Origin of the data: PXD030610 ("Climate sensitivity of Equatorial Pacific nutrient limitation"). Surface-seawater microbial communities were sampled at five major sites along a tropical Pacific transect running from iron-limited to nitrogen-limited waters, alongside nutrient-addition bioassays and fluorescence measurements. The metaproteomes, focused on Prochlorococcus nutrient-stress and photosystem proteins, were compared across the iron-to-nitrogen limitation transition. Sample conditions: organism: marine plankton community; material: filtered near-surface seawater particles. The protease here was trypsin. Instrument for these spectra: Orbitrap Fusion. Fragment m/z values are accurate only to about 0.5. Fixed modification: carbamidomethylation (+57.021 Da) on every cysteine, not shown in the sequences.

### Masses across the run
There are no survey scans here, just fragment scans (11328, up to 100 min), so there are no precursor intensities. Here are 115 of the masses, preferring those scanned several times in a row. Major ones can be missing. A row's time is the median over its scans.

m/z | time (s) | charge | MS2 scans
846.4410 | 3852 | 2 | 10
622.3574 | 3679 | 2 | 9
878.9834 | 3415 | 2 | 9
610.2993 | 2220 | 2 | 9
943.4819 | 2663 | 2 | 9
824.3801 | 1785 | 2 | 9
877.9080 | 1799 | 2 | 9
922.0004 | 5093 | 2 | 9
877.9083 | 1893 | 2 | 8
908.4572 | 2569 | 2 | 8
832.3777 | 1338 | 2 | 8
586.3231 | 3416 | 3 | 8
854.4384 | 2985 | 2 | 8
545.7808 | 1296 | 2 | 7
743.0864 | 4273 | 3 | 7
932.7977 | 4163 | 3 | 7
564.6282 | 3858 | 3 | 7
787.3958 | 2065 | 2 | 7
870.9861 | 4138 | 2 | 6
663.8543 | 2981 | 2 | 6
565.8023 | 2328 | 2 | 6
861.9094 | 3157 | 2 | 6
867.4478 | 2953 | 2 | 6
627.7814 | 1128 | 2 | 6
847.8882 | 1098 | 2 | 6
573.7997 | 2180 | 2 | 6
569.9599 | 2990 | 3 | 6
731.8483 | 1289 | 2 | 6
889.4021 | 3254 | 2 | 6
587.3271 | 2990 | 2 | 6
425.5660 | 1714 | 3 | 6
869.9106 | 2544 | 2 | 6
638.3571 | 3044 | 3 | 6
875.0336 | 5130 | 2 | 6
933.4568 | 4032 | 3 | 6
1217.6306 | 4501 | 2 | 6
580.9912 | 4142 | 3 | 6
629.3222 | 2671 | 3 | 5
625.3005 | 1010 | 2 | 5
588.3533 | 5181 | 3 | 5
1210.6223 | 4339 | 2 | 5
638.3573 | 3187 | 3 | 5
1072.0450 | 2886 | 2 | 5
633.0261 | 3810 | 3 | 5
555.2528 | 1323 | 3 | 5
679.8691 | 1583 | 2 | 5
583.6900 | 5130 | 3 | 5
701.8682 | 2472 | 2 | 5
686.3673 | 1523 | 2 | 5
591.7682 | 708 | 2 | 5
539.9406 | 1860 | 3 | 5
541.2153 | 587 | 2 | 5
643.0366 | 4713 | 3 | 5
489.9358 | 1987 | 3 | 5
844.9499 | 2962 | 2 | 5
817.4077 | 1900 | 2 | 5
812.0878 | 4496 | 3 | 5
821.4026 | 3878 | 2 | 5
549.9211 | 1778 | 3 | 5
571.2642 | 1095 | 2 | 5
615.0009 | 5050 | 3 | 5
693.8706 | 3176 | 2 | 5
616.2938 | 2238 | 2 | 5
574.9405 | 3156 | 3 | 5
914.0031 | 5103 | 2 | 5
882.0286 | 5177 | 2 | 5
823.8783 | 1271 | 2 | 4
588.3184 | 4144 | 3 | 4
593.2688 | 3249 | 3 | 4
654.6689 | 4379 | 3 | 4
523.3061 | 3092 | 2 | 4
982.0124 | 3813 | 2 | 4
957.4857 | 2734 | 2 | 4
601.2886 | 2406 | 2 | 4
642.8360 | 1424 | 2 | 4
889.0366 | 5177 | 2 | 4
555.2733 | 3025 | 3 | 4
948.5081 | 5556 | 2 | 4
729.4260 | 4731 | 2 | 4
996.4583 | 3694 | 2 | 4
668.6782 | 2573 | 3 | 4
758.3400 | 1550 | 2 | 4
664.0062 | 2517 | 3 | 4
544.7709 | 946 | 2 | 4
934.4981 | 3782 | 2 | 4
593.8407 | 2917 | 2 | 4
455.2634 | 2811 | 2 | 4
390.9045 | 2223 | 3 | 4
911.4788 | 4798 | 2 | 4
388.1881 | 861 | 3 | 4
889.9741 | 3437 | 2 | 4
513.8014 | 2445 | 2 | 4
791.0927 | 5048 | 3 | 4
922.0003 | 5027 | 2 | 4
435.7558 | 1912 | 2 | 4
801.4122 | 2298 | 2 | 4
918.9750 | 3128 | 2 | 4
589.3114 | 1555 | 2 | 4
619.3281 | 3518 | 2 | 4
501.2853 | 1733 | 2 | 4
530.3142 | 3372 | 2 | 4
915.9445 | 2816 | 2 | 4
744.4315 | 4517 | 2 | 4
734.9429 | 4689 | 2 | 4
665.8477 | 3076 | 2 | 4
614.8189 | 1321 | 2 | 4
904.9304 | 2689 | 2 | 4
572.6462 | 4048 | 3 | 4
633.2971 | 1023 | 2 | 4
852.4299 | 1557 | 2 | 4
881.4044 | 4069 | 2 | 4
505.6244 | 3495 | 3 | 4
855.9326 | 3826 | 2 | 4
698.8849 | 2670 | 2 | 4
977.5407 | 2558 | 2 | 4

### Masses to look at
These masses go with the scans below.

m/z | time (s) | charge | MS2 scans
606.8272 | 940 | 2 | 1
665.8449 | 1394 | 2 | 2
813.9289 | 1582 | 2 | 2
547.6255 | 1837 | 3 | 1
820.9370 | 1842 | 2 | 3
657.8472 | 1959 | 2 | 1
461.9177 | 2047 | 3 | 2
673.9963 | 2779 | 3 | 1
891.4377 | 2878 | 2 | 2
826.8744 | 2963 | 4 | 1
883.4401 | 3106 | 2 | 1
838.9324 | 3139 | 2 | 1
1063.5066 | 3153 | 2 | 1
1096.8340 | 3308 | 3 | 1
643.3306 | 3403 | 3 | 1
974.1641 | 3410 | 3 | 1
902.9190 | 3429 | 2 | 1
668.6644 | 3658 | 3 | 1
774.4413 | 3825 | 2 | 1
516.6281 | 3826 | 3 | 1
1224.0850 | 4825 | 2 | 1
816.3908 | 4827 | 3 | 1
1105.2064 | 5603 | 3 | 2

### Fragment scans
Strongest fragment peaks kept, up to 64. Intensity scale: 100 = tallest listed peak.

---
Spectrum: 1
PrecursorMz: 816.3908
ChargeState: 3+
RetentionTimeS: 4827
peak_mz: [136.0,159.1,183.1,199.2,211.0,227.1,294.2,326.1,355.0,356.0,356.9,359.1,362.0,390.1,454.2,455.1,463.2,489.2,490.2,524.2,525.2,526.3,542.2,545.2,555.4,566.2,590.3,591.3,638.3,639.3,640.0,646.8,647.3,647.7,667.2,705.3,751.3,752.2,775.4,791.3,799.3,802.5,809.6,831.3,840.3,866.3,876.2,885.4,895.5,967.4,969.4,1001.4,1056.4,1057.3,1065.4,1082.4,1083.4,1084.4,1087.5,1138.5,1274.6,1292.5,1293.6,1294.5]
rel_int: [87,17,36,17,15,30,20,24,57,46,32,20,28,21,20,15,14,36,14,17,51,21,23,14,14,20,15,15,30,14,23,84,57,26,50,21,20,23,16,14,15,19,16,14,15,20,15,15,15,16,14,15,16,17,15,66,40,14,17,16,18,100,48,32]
Annotated peaks: 294.2 y2, 454.2 y3, 525.2 y4, 638.3 y5, 751.3 y6, 866.3 y7, 967.4 y8, 1082.4 y9, 1292.5 y11, 646.8 y11^2, 566.2 b4, 667.2 b5, 1056.4 b8, 791.3 b13^2, 1065.4 y9-NH3, 1274.6 y11-H2O, 362.0 b3-H2O, 136.0 immonium Y, 159.1 immonium W, 526.3 y4 M+1, 639.3 y5 M+1, 1083.4 y9 M+1, 1293.6 y11 M+1
Sequence: DTYWTPEYVPLDTDLLACFK
Match confidence: 99%

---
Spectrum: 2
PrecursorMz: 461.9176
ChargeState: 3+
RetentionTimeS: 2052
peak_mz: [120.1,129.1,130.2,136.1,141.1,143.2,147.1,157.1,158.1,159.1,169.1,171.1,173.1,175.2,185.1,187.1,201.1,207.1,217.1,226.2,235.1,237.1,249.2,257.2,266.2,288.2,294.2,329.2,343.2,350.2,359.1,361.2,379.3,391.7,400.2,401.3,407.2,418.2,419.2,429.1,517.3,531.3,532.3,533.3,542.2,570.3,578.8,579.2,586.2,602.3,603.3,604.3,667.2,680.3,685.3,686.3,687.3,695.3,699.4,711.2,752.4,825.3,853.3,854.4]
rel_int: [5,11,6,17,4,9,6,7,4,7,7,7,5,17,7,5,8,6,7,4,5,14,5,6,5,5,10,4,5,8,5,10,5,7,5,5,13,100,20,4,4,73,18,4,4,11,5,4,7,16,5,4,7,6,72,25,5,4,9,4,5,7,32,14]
Annotated peaks: 175.2 y1, 361.2 y3, 418.2 y4, 531.3 y5, 602.3 y6, 699.4 y7, 350.2 y7^2, 237.1 b2, 294.2 b3, 407.2 b4, 570.3 b5, 685.3 b6, 391.7 b7^2, 853.3 b8, 157.1 y1-H2O, 400.2 y4-H2O, 136.1 immonium Y, 419.2 y4 M+1, 532.3 y5 M+1, 603.3 y6 M+1, 686.3 b6 M+1, 854.4 b8 M+1
Sequence: VHGIYDPAIGSVR
Match confidence: 99%

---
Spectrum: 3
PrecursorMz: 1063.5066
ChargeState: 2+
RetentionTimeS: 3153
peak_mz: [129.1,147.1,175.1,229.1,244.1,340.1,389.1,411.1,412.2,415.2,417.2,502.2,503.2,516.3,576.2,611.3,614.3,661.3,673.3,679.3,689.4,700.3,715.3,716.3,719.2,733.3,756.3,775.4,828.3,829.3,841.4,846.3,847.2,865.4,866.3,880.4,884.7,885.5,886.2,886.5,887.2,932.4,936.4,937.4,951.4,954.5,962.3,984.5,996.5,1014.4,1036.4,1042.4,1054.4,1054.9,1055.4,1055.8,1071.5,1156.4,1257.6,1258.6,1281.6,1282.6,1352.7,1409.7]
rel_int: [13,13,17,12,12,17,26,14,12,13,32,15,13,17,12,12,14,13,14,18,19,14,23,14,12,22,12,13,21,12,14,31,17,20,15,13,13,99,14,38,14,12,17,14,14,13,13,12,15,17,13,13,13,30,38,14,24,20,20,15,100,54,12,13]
Annotated peaks: 175.1 y1, 417.2 y4, 516.3 y5, 679.3 y6, 865.4 y7, 936.4 y8, 1156.4 y10, 1257.6 y11, 411.1 b4, 611.3 b6, 229.1 y2-NH3, 661.3 y6-H2O, 841.4 a8, 1054.9 p-H2O^2, 1055.4 p-NH3^2, 1258.6 y11 M+1
Sequence: APNQSIEETGYAWYVGNAR
Match confidence: 90%

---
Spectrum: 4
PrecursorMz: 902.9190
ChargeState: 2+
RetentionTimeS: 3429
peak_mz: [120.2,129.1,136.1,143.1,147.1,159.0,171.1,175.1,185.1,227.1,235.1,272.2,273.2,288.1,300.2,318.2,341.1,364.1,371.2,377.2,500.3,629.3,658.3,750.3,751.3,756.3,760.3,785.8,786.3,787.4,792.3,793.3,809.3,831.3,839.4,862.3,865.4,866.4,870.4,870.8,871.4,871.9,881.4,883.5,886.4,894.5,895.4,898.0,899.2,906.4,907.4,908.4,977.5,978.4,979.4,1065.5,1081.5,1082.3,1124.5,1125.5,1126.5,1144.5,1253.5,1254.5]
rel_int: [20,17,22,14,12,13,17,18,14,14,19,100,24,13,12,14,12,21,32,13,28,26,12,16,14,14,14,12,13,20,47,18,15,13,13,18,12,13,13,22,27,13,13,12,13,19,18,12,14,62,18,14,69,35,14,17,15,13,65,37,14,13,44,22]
Annotated peaks: 175.1 y1, 272.2 y2, 371.2 y3, 500.3 y4, 629.3 y5, 792.3 y6, 906.4 y7, 977.5 y8, 1124.5 y9, 1253.5 y10, 171.1 b2, 318.2 b3, 300.2 b3-H2O, 881.4 b8-H2O, 143.1 a2, 377.2 a4, 871.4 a8, 120.2 immonium F, 136.1 immonium Y, 793.3 y6 M+1, 907.4 y7 M+1, 978.4 y8 M+1, 1125.5 y9 M+1, 1254.5 y10 M+1
Sequence: GIFSM[Oxidation]EFANYEEVPR
Match confidence: 99%

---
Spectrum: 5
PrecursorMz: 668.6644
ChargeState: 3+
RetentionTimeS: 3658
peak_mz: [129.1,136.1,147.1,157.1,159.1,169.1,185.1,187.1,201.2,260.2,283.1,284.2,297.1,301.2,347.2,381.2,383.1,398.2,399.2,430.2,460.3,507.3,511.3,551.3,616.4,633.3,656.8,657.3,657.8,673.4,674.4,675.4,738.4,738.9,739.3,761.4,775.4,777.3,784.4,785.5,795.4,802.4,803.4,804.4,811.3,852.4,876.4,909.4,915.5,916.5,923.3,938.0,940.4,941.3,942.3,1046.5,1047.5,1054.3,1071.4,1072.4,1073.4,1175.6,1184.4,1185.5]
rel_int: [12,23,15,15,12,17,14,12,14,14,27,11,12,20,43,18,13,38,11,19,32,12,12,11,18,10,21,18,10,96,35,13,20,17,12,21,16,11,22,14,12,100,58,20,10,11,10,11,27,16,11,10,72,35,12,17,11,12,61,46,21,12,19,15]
Annotated peaks: 147.1 y1, 260.2 y2, 347.2 y3, 460.3 y4, 616.4 y6, 673.4 y7, 802.4 y8, 915.5 y9, 1046.5 y10, 1175.6 y11, 656.8 y12^2, 738.4 y13^2, 852.4 y15^2, 909.4 y16^2, 938.0 y17^2, 187.1 b2, 301.2 b3, 129.1 y1-H2O, 784.4 y8-H2O, 169.1 b2-H2O, 283.1 b3-H2O, 398.2 b4-H2O, 511.3 b5-H2O, 811.3 b7-H2O, 940.4 b8-H2O, 1071.4 b9-H2O, 159.1 a2, 136.1 immonium Y, 674.4 y7 M+1, 803.4 y8 M+1, 916.5 y9 M+1, 941.3 b8-H2O M+1, 1047.5 y10 M+1, 1072.4 b9-H2O M+1
Sequence: EGNDLYHEMIEGGVISLK
Match confidence: 99%

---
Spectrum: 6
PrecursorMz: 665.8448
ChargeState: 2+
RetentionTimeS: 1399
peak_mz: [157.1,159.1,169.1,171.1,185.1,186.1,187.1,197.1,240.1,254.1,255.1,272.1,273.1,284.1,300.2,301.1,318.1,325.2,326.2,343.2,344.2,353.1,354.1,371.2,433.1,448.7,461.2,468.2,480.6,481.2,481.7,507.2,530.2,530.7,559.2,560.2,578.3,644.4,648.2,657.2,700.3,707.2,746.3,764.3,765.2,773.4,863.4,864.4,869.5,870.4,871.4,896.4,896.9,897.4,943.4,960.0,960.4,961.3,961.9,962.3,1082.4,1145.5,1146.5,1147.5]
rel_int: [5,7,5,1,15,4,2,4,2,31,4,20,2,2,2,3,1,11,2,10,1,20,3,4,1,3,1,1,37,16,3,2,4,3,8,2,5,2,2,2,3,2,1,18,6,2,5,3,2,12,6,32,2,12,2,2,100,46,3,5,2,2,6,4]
Annotated peaks: 507.2 y4, 578.3 y5, 764.3 y7, 863.4 y8, 960.4 y9, 480.6 y9^2, 530.2 y10^2, 1146.5 y11, 185.1 b2, 272.1 b3, 371.2 b4, 468.2 b5, 254.1 b3-H2O, 353.1 b4-H2O, 343.2 a4, 765.2 y7 M+1, 864.4 y8 M+1, 961.3 y9 M+1, 1147.5 y11 M+1
Sequence: IASVPVGEAM[Oxidation]QGR
Match confidence: 99%

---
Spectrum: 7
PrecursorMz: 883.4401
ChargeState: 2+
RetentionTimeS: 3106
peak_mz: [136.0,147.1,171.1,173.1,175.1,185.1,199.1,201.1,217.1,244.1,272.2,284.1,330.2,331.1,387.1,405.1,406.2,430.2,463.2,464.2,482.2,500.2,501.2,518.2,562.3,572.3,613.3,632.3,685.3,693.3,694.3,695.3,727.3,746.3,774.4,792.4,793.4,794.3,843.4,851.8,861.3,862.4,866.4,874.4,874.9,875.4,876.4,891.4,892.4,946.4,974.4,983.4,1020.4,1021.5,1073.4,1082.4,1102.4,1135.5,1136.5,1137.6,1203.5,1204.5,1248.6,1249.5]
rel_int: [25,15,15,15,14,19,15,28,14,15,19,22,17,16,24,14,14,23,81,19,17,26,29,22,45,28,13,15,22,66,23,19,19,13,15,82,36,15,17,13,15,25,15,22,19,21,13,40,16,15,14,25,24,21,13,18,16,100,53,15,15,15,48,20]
Annotated peaks: 175.1 y1, 406.2 y4, 463.2 y5, 562.3 y6, 693.3 y7, 792.4 y8, 891.4 y9, 1020.4 y10, 1135.5 y11, 1248.6 y12, 201.1 b2, 518.2 b5, 746.3 b7, 974.4 b9, 1073.4 b10, 1204.5 b11, 244.1 y2-H2O, 284.1 b3-H2O, 500.2 b5-H2O, 613.3 b6-H2O, 173.1 a2, 774.4 y8-H2O or y15-H2O^2, 464.2 y5 M+1, 694.3 y7 M+1, 793.4 y8 M+1, 892.4 y9 M+1, 1136.5 y11 M+1, 1249.5 y12 M+1
Sequence: ISTSEIDEVVMVGGSSR
Match confidence: 99%

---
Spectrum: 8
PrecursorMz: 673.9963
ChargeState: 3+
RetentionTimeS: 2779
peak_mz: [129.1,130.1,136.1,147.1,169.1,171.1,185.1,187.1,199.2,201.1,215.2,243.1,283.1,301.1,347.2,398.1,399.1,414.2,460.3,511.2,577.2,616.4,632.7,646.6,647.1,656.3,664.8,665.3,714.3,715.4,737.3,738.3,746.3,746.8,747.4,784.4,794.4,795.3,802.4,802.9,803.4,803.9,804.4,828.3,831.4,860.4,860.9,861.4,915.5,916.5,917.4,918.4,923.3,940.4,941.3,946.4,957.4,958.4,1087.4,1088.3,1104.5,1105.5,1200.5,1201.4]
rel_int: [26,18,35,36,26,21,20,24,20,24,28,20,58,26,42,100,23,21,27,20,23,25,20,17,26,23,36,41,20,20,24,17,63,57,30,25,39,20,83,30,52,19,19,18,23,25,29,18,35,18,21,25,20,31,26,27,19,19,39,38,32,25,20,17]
Compared with scan 5, this peptide measures about 16.00 Da heavier. The peaks in common include scan 5's b2, b3, y1, y3, y4, y6, y8 and y9. Shifted by that mass, divided by the ion's charge: scan 5's y12^2 to 664.8, y13^2 to 746.3, y15^2 to 860.9, y16^2 to 917.4, y17^2 to 946.4.
Annotated peaks: 147.1 y1, 347.2 y3, 460.3 y4, 616.4 y6, 802.4 y8, 915.5 y9, 664.8 y12^2, 746.3 y13^2, 802.9 y14^2, 860.9 y15^2, 917.4 y16^2, 946.4 y17^2, 187.1 b2, 301.1 b3, 958.4 b8, 129.1 y1-H2O, 243.1 y2-NH3, 784.4 y8-H2O, 737.3 y13-H2O^2, 169.1 b2-H2O, 283.1 b3-H2O, 398.1 b4-H2O, 511.2 b5-H2O, 940.4 b8-H2O, 1087.4 b9-H2O, 1200.5 b10-H2O, 136.1 immonium Y, 399.1 b4-H2O M+1, 916.5 y9 M+1, 1201.4 b10-H2O M+1
Sequence: EGNDLYHEM[Oxidation]IEGGVISLK
Match confidence: 99%

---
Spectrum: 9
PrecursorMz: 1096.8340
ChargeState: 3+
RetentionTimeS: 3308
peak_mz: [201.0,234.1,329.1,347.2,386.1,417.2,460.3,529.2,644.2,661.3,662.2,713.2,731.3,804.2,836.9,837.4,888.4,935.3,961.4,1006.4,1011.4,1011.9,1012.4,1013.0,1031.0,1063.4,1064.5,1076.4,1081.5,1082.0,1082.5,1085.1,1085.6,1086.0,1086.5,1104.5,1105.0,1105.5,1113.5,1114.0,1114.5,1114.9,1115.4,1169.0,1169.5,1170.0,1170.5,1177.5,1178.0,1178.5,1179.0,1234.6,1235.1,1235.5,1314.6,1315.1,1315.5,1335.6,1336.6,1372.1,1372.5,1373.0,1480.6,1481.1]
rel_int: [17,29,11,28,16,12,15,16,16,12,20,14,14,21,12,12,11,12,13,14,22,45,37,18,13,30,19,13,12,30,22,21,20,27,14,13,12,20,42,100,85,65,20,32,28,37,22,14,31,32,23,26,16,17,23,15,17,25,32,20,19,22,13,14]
Annotated peaks: 234.1 y2, 347.2 y3, 460.3 y4, 731.3 y7, 1335.6 y15, 837.4 y18^2, 961.4 y20^2, 1011.9 y21^2, 1085.1 y22^2, 1178.0 y24^2, 1234.6 y25^2, 1314.6 y26^2, 1372.1 y27^2, 1480.6 y29^2, 201.0 b2, 662.2 b6, 935.3 b8, 529.2 b5-H2O, 644.2 b6-H2O, 804.2 b7-H2O, 1006.4 b18^2 or y10, 1104.5 b21-H2O^2 or y23-H2O^2, 1113.5 y23^2 or b21^2
Sequence: EAEGCDCLQGFTM[Oxidation]THSLGGGTGSGMGTLLISK
Match confidence: 98%

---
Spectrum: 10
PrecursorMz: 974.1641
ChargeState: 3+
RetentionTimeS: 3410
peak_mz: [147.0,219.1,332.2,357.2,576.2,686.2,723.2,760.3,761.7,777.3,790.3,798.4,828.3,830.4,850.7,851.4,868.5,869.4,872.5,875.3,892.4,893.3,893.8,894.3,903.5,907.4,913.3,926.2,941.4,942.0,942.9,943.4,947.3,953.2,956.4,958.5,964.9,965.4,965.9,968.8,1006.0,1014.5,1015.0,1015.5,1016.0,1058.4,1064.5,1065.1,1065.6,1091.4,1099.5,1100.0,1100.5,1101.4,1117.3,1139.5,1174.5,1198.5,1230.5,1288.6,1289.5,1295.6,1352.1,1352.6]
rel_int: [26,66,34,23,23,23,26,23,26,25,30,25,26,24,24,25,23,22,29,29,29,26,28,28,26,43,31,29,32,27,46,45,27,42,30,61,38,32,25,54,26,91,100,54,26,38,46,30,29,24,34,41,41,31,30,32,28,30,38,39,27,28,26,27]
Annotated peaks: 147.0 y1, 332.2 y3, 872.5 y8, 943.4 y9, 1058.4 y10, 1288.6 y12, 850.7 y16^2, 907.4 y17^2, 958.5 y18^2, 1015.0 y19^2, 1064.5 y20^2, 1100.0 y21^2, 219.1 b2, 576.2 b5, 723.2 b6, 760.3 b14^2, 1174.5 b22^2, 1352.6 b25^2, 798.4 y7-NH3, 875.3 b8-H2O, 1230.5 y23^2 or b23^2, 1295.6 y24^2 or b24^2, 1289.5 y12 M+1
Sequence: AM[Oxidation]LEDM[Oxidation]AVLTNGQLITEDAGLKLENAK
Match confidence: 99%

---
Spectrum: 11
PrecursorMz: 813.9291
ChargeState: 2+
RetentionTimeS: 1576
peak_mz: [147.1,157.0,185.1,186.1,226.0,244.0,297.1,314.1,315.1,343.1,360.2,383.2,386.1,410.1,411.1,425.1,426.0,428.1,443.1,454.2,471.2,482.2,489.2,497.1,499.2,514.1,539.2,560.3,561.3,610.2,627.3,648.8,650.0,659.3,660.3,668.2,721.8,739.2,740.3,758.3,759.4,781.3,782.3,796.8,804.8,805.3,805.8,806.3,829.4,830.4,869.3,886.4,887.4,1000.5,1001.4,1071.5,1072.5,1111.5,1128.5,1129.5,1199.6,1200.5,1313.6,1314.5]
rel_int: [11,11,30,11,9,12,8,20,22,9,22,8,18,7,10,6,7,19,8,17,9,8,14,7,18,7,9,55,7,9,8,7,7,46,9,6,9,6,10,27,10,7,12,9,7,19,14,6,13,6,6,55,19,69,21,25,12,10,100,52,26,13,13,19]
Annotated peaks: 147.1 y1, 360.2 y3, 489.2 y4, 560.3 y5, 659.3 y6, 758.3 y7, 829.4 y8, 886.4 y9, 1000.5 y10, 1071.5 y11, 1128.5 y12, 1199.6 y13, 1313.6 y14, 721.8 y15^2, 185.1 b2, 314.1 b3, 428.1 b4, 499.2 b5, 627.3 b7, 869.3 b10, 343.1 y3-NH3, 740.3 y7-H2O, 1111.5 y12-NH3, 297.1 b3-NH3, 410.1 b4-H2O, 411.1 b4-NH3, 482.2 b5-NH3, 539.2 b6-NH3, 610.2 b7-NH3, 781.3 b9-NH3, 157.0 a2, 471.2 a5 or y4-H2O, 804.8 p-H2O^2, 561.3 y5 M+1, 660.3 y6 M+1, 759.4 y7 M+1, 830.4 y8 M+1, 887.4 y9 M+1, 1001.4 y10 M+1, 1072.5 y11 M+1, 1129.5 y12 M+1, 1200.5 y13 M+1
Sequence: IAENAGANGAVVAENVK
Match confidence: 99%

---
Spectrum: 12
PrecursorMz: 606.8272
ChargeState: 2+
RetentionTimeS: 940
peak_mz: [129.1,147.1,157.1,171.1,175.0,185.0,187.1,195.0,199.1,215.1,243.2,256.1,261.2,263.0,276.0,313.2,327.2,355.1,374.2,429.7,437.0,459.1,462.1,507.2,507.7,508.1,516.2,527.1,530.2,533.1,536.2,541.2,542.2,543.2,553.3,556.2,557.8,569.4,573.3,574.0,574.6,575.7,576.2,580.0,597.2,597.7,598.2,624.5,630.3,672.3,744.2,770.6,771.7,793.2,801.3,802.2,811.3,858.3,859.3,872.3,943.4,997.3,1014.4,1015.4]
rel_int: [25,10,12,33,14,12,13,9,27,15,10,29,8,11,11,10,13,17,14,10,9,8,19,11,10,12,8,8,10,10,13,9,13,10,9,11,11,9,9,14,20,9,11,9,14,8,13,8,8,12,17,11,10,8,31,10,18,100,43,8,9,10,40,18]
Annotated peaks: 175.0 y1, 459.1 y4, 573.3 y5, 630.3 y6, 744.2 y8, 801.3 y9, 858.3 y10, 429.7 y10^2, 1014.4 y12, 507.7 y12^2, 199.1 b2, 256.1 b3, 355.1 b4, 556.2 y5-NH3, 997.3 y12-NH3, 508.1 b7-H2O, 171.1 a2, 327.2 a4, 597.7 p-H2O^2, 802.2 y9 M+1, 859.3 y10 M+1, 1015.4 y12 M+1
Sequence: VVGVGGGGGNAVNR
Match confidence: 99%

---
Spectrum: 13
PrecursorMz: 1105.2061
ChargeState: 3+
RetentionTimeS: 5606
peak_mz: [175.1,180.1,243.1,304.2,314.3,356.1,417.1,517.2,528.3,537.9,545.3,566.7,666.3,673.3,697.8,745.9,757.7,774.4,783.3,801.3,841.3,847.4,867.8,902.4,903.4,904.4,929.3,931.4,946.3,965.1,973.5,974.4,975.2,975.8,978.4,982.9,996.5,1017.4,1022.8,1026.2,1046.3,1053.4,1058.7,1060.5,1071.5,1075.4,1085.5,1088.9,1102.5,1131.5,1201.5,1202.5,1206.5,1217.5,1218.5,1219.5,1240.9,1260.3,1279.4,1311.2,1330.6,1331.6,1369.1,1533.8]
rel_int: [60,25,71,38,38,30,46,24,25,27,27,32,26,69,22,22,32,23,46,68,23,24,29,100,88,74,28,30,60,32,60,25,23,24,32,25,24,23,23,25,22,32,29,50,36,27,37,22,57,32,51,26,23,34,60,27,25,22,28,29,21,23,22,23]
Annotated peaks: 175.1 y1, 304.2 y2, 417.1 y3, 545.3 y4, 673.3 y5, 801.3 y6, 902.4 y7, 973.5 y8, 1102.5 y9, 1217.5 y10, 1330.6 y11, 243.1 b2, 356.1 b3, 946.3 b8, 1201.5 b11, 1206.5 b22^2, 528.3 y4-NH3, 929.3 b8-NH3, 1331.6 b12-NH3, 847.4 b15-H2O^2 or b15-NH3^2, 974.4 y8 M+1, 1202.5 b11 M+1
Sequence: LELAQFDELAAFSQFASDLDEATQQQLER
Match confidence: 99%

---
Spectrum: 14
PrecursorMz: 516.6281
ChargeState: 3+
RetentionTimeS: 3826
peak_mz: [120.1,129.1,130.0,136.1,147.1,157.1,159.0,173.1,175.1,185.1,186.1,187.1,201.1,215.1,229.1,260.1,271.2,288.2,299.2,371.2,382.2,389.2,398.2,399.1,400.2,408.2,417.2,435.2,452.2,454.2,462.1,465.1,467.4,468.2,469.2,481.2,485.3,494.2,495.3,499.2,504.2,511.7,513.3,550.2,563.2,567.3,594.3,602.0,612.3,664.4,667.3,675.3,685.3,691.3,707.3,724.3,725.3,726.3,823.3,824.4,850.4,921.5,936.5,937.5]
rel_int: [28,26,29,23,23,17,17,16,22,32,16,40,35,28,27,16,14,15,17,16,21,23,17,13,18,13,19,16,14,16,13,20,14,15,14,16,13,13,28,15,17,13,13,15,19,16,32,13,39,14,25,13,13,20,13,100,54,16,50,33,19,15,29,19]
Annotated peaks: 147.1 y1, 260.1 y2, 389.2 y3, 504.2 y4, 667.3 y5, 724.3 y6, 823.3 y7, 936.5 y8, 215.1 b2, 400.2 b5, 513.3 b6, 612.3 b7, 129.1 y1-H2O, 130.0 y1-NH3, 371.2 y3-H2O, 382.2 b5-H2O, 495.3 b6-H2O, 594.3 b7-H2O, 187.1 a2, 136.1 immonium Y, 725.3 y6 M+1, 824.4 y7 M+1, 937.5 y8 M+1
Sequence: TLGGALVLVGYDEIK
Match confidence: 99%

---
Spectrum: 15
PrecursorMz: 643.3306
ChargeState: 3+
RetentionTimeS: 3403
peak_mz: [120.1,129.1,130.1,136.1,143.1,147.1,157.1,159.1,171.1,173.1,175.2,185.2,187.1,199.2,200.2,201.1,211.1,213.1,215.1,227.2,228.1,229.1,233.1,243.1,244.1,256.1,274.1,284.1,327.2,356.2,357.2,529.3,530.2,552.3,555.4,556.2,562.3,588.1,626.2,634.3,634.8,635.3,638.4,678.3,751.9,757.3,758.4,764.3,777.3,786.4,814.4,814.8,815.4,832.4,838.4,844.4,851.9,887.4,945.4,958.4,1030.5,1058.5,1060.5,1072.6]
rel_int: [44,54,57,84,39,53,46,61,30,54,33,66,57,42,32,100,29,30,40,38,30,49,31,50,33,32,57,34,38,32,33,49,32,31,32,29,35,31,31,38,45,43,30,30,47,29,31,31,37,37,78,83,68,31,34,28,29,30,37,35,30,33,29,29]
Annotated peaks: 147.1 y1, 634.3 y6, 562.3 y11^2, 751.9 y15^2, 851.9 y17^2, 227.2 b2, 635.3 b6, 1030.5 b11, 129.1 y1-H2O, 638.4 y13-H2O^2, 199.2 a2, 136.1 immonium Y
Sequence: [Acetyl]-ALSLAHLGPAGTYSEEAAK
Match confidence: 85%

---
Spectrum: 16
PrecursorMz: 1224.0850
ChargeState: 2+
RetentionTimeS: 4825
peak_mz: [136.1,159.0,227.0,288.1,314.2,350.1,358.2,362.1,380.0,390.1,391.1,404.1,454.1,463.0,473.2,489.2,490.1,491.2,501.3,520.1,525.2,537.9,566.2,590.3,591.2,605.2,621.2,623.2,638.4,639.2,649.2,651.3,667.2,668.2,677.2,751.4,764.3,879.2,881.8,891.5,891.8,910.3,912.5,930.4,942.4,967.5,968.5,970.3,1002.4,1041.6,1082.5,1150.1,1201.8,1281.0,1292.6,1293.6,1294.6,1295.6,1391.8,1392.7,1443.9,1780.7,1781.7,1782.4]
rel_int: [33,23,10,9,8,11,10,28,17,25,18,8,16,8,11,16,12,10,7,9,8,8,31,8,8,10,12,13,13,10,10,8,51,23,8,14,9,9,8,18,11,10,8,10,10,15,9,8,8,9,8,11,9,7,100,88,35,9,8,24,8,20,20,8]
The same neutral mass as scan 1, in a different charge state and at about the same time. The peaks in common include that scan's b5, y3, y4, y5, y6, y8, y9 and y11.
Annotated peaks: 454.1 y3, 525.2 y4, 638.4 y5, 751.4 y6, 967.5 y8, 1082.5 y9, 1292.6 y11, 1391.8 y12, 1780.7 y15, 380.0 b3, 566.2 b4, 667.2 b5, 764.3 b6, 621.2 y5-NH3, 881.8 y15-H2O^2, 362.1 b3-H2O, 649.2 b5-H2O, 136.1 immonium Y, 159.0 immonium W, 668.2 b5 M+1, 968.5 y8 M+1, 1293.6 y11 M+1, 1781.7 y15 M+1
Sequence: DTYWTPEYVPLDTDLLACFK
Match confidence: 99%

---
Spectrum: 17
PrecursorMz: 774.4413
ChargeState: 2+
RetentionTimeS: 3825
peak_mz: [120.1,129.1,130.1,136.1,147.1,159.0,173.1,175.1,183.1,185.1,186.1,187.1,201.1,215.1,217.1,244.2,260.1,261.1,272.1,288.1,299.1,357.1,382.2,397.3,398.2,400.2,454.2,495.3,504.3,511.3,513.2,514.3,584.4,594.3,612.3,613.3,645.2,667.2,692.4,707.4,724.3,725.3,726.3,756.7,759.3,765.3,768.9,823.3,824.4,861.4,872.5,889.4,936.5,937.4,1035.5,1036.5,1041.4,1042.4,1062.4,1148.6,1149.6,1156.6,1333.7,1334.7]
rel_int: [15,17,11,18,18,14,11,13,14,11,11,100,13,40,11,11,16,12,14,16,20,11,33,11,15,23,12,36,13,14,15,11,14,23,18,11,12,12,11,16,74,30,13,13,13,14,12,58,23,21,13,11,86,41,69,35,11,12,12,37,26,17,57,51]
The same neutral mass as scan 14, in a different charge state and at about the same time. The peaks in common include scan 14's b7, y1, y2, y4, y5, y6, y7 and y8.
Annotated peaks: 147.1 y1, 260.1 y2, 504.3 y4, 667.2 y5, 724.3 y6, 823.3 y7, 936.5 y8, 1035.5 y9, 1148.6 y10, 1333.7 y13, 215.1 b2, 272.1 b3, 400.2 b5, 513.2 b6, 612.3 b7, 129.1 y1-H2O, 382.2 b5-H2O, 495.3 b6-H2O, 594.3 b7-H2O, 707.4 b8-H2O, 187.1 a2, 244.2 a3, 584.4 a7, 765.3 p-H2O^2, 136.1 immonium Y, 937.4 y8 M+1, 1036.5 y9 M+1, 1149.6 y10 M+1, 1334.7 y13 M+1
Sequence: TLGGALVLVGYDEIK
Match confidence: 99%

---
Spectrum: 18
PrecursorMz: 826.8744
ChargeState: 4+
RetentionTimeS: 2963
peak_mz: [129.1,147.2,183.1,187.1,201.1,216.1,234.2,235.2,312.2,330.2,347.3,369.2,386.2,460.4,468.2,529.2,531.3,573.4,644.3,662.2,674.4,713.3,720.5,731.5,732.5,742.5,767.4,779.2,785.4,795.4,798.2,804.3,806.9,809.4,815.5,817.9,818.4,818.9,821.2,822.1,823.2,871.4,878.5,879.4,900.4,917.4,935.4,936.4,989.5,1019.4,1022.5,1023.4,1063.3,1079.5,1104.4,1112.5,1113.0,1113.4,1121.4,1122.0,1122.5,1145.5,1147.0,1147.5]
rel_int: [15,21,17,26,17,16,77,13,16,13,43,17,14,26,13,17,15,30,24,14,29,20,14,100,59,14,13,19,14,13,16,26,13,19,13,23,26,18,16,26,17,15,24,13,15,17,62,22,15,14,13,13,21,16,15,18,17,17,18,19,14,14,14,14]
Relative to scan 9, this peptide measures about 15.99 Da heavier. Shared peaks include that scan's b2, b6, y2, y3, y4 and y7.
Annotated peaks: 147.2 y1, 234.2 y2, 347.3 y3, 460.4 y4, 573.4 y5, 674.4 y6, 731.5 y7, 878.5 y8, 1022.5 y10, 1079.5 y11, 1019.4 y21^2, 1122.0 y23^2, 201.1 b2, 662.2 b6, 822.1 b7, 1063.3 b9, 129.1 y1-H2O, 216.1 y2-H2O, 183.1 b2-H2O, 312.2 b3-H2O, 369.2 b4-H2O, 529.2 b5-H2O, 644.3 b6-H2O, 804.3 b7-H2O, 330.2 b3 or y3-NH3, 468.2 y9^2 or b8^2, 917.4 b8-H2O or y9-H2O, 935.4 y9 or b8, 732.5 y7 M+1, 823.2 b7 M+1, 879.4 y8 M+1
Sequence: EAEGCDCLQGFTM[Oxidation]THSLGGGTGSGM[Oxidation]GTLLISK
Match confidence: 98%

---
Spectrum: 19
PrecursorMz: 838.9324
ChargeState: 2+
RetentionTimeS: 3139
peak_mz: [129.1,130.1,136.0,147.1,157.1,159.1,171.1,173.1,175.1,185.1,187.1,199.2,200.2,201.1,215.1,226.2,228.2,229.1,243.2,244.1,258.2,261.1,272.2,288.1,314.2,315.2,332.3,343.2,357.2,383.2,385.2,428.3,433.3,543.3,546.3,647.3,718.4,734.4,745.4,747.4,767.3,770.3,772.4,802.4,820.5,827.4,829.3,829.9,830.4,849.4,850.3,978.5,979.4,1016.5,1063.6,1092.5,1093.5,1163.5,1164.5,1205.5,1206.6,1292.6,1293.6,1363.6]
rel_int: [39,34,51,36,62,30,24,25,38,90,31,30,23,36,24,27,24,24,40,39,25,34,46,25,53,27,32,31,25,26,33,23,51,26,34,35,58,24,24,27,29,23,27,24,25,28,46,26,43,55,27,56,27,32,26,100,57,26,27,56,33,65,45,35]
Annotated peaks: 147.1 y1, 332.3 y3, 433.3 y4, 546.3 y5, 647.3 y6, 718.4 y7, 849.4 y8, 978.5 y9, 1092.5 y10, 1205.5 y11, 1292.6 y12, 1363.6 y13, 185.1 b2, 314.2 b3, 385.2 b4, 129.1 y1-H2O, 258.2 y2-NH3, 157.1 a2, 357.2 a4, 829.9 p-H2O^2, 850.3 y8 M+1, 979.4 y9 M+1, 1093.5 y10 M+1, 1206.6 y11 M+1, 1293.6 y12 M+1
Sequence: ALEASLNEMATITGQK
Match confidence: 99%

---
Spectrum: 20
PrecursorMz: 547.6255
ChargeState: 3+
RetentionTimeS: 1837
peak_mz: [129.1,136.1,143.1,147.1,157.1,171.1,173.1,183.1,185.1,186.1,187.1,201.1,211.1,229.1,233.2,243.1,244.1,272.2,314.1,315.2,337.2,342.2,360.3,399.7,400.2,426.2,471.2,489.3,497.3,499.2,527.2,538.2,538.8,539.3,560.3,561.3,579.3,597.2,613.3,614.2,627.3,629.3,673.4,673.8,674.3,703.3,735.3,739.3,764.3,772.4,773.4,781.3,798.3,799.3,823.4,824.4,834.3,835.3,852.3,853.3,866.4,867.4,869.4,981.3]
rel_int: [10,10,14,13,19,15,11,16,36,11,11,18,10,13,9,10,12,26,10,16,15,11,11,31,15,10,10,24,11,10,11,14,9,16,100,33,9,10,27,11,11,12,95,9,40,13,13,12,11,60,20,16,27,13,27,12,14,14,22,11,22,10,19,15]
Annotated peaks: -
Sequence: unknown

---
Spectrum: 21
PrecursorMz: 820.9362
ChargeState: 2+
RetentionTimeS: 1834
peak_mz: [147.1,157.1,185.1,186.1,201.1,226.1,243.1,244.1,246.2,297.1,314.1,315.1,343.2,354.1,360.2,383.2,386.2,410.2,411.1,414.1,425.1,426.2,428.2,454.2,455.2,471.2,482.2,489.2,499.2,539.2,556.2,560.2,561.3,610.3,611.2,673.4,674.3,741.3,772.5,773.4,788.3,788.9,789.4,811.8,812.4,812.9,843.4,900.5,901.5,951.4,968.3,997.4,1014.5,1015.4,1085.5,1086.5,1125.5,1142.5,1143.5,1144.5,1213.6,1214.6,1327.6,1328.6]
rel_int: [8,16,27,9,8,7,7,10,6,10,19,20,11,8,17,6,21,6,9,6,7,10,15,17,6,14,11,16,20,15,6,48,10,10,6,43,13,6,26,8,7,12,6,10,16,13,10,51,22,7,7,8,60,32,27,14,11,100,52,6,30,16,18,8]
Annotated peaks: -
Sequence: unassigned

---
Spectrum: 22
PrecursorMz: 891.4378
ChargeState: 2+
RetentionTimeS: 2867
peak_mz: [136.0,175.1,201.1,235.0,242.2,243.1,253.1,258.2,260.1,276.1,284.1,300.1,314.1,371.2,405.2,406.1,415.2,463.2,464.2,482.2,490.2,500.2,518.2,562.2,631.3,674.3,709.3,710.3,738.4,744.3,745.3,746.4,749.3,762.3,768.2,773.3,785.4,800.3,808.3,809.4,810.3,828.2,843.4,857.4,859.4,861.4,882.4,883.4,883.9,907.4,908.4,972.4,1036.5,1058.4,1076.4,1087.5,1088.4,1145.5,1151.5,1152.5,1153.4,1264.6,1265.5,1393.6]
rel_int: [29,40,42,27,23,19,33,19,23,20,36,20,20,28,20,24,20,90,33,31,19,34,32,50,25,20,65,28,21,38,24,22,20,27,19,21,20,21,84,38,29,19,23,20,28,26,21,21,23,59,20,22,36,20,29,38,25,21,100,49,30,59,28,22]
Compared with scan 7, the neutral mass is about 16.00 Da heavier. Shared peaks include that scan's b2, b5, b7, y1, y4, y5 and y6. Moved by the same mass: that scan's y7 to 709.3, y8 to 808.3, y9 to 907.4, y10 to 1036.5, y11 to 1151.5.
Annotated peaks: 175.1 y1, 406.1 y4, 463.2 y5, 562.2 y6, 709.3 y7, 808.3 y8, 405.2 y8^2, 907.4 y9, 1036.5 y10, 1151.5 y11, 1264.6 y12, 1393.6 y13, 201.1 b2, 518.2 b5, 631.3 b6, 746.4 b7, 284.1 b3-H2O, 371.2 b4-H2O, 500.2 b5-H2O, 857.4 b8-H2O, 490.2 a5, 882.4 p-H2O^2, 464.2 y5 M+1, 710.3 y7 M+1, 809.4 y8 M+1, 908.4 y9 M+1, 1152.5 y11 M+1, 1265.5 y12 M+1
Sequence: ISTSEIDEVVM[Oxidation]VGGSSR
Match confidence: 99%

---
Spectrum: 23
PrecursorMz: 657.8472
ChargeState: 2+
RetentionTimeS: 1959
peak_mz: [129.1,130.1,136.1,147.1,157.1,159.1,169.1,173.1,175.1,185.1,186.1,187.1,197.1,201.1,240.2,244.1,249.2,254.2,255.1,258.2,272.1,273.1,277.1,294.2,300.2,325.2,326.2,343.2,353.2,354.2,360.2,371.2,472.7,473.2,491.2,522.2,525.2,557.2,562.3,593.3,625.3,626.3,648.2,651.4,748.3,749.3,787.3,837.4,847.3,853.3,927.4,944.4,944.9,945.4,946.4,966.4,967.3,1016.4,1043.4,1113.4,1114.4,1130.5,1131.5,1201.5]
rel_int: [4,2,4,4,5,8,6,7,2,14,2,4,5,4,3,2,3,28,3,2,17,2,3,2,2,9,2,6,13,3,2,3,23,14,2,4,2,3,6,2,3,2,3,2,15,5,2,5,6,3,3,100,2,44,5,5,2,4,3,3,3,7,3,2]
Relative to scan 6, this peptide measures about 16.00 Da lighter. Shared peaks include scan 6's b2, b3 and b4. Shifted by that mass: that scan's y4 to 491.2, y5 to 562.3, y7 to 748.3, y8 to 847.3, y9 to 944.4.
Annotated peaks: 175.1 y1, 360.2 y3, 491.2 y4, 562.3 y5, 748.3 y7, 847.3 y8, 944.4 y9, 472.7 y9^2, 1043.4 y10, 522.2 y10^2, 1130.5 y11, 1201.5 y12, 185.1 b2, 272.1 b3, 371.2 b4, 473.2 y4-H2O, 254.2 b3-H2O, 353.2 b4-H2O, 244.1 a3, 749.3 y7 M+1, 1131.5 y11 M+1
Sequence: IASVPVGEAMQGR
Match confidence: 99%

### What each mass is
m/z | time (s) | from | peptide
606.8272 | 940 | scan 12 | VVGVGGGGGNAVNR
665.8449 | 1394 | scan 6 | IASVPVGEAM[Oxidation]QGR
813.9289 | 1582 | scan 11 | IAENAGANGAVVAENVK
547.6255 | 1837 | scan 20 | unlabelled
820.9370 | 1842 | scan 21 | unlabelled
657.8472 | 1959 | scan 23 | IASVPVGEAMQGR
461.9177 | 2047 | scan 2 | VHGIYDPAIGSVR
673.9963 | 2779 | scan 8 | EGNDLYHEM[Oxidation]IEGGVISLK
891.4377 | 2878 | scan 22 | ISTSEIDEVVM[Oxidation]VGGSSR
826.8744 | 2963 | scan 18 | EAEGCDCLQGFTM[Oxidation]THSLGGGTGSGM[Oxidation]GTLLISK
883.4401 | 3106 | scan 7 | ISTSEIDEVVMVGGSSR
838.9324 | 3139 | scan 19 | ALEASLNEMATITGQK
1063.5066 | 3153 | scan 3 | APNQSIEETGYAWYVGNAR
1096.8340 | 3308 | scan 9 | EAEGCDCLQGFTM[Oxidation]THSLGGGTGSGMGTLLISK
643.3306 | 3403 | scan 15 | [Acetyl]-ALSLAHLGPAGTYSEEAAK
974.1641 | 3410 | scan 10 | AM[Oxidation]LEDM[Oxidation]AVLTNGQLITEDAGLKLENAK
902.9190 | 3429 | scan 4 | GIFSM[Oxidation]EFANYEEVPR
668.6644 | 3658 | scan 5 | EGNDLYHEMIEGGVISLK
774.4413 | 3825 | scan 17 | TLGGALVLVGYDEIK
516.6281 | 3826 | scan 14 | TLGGALVLVGYDEIK
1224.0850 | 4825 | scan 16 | DTYWTPEYVPLDTDLLACFK
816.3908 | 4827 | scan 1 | DTYWTPEYVPLDTDLLACFK
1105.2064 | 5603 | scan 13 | LELAQFDELAAFSQFASDLDEATQQQLER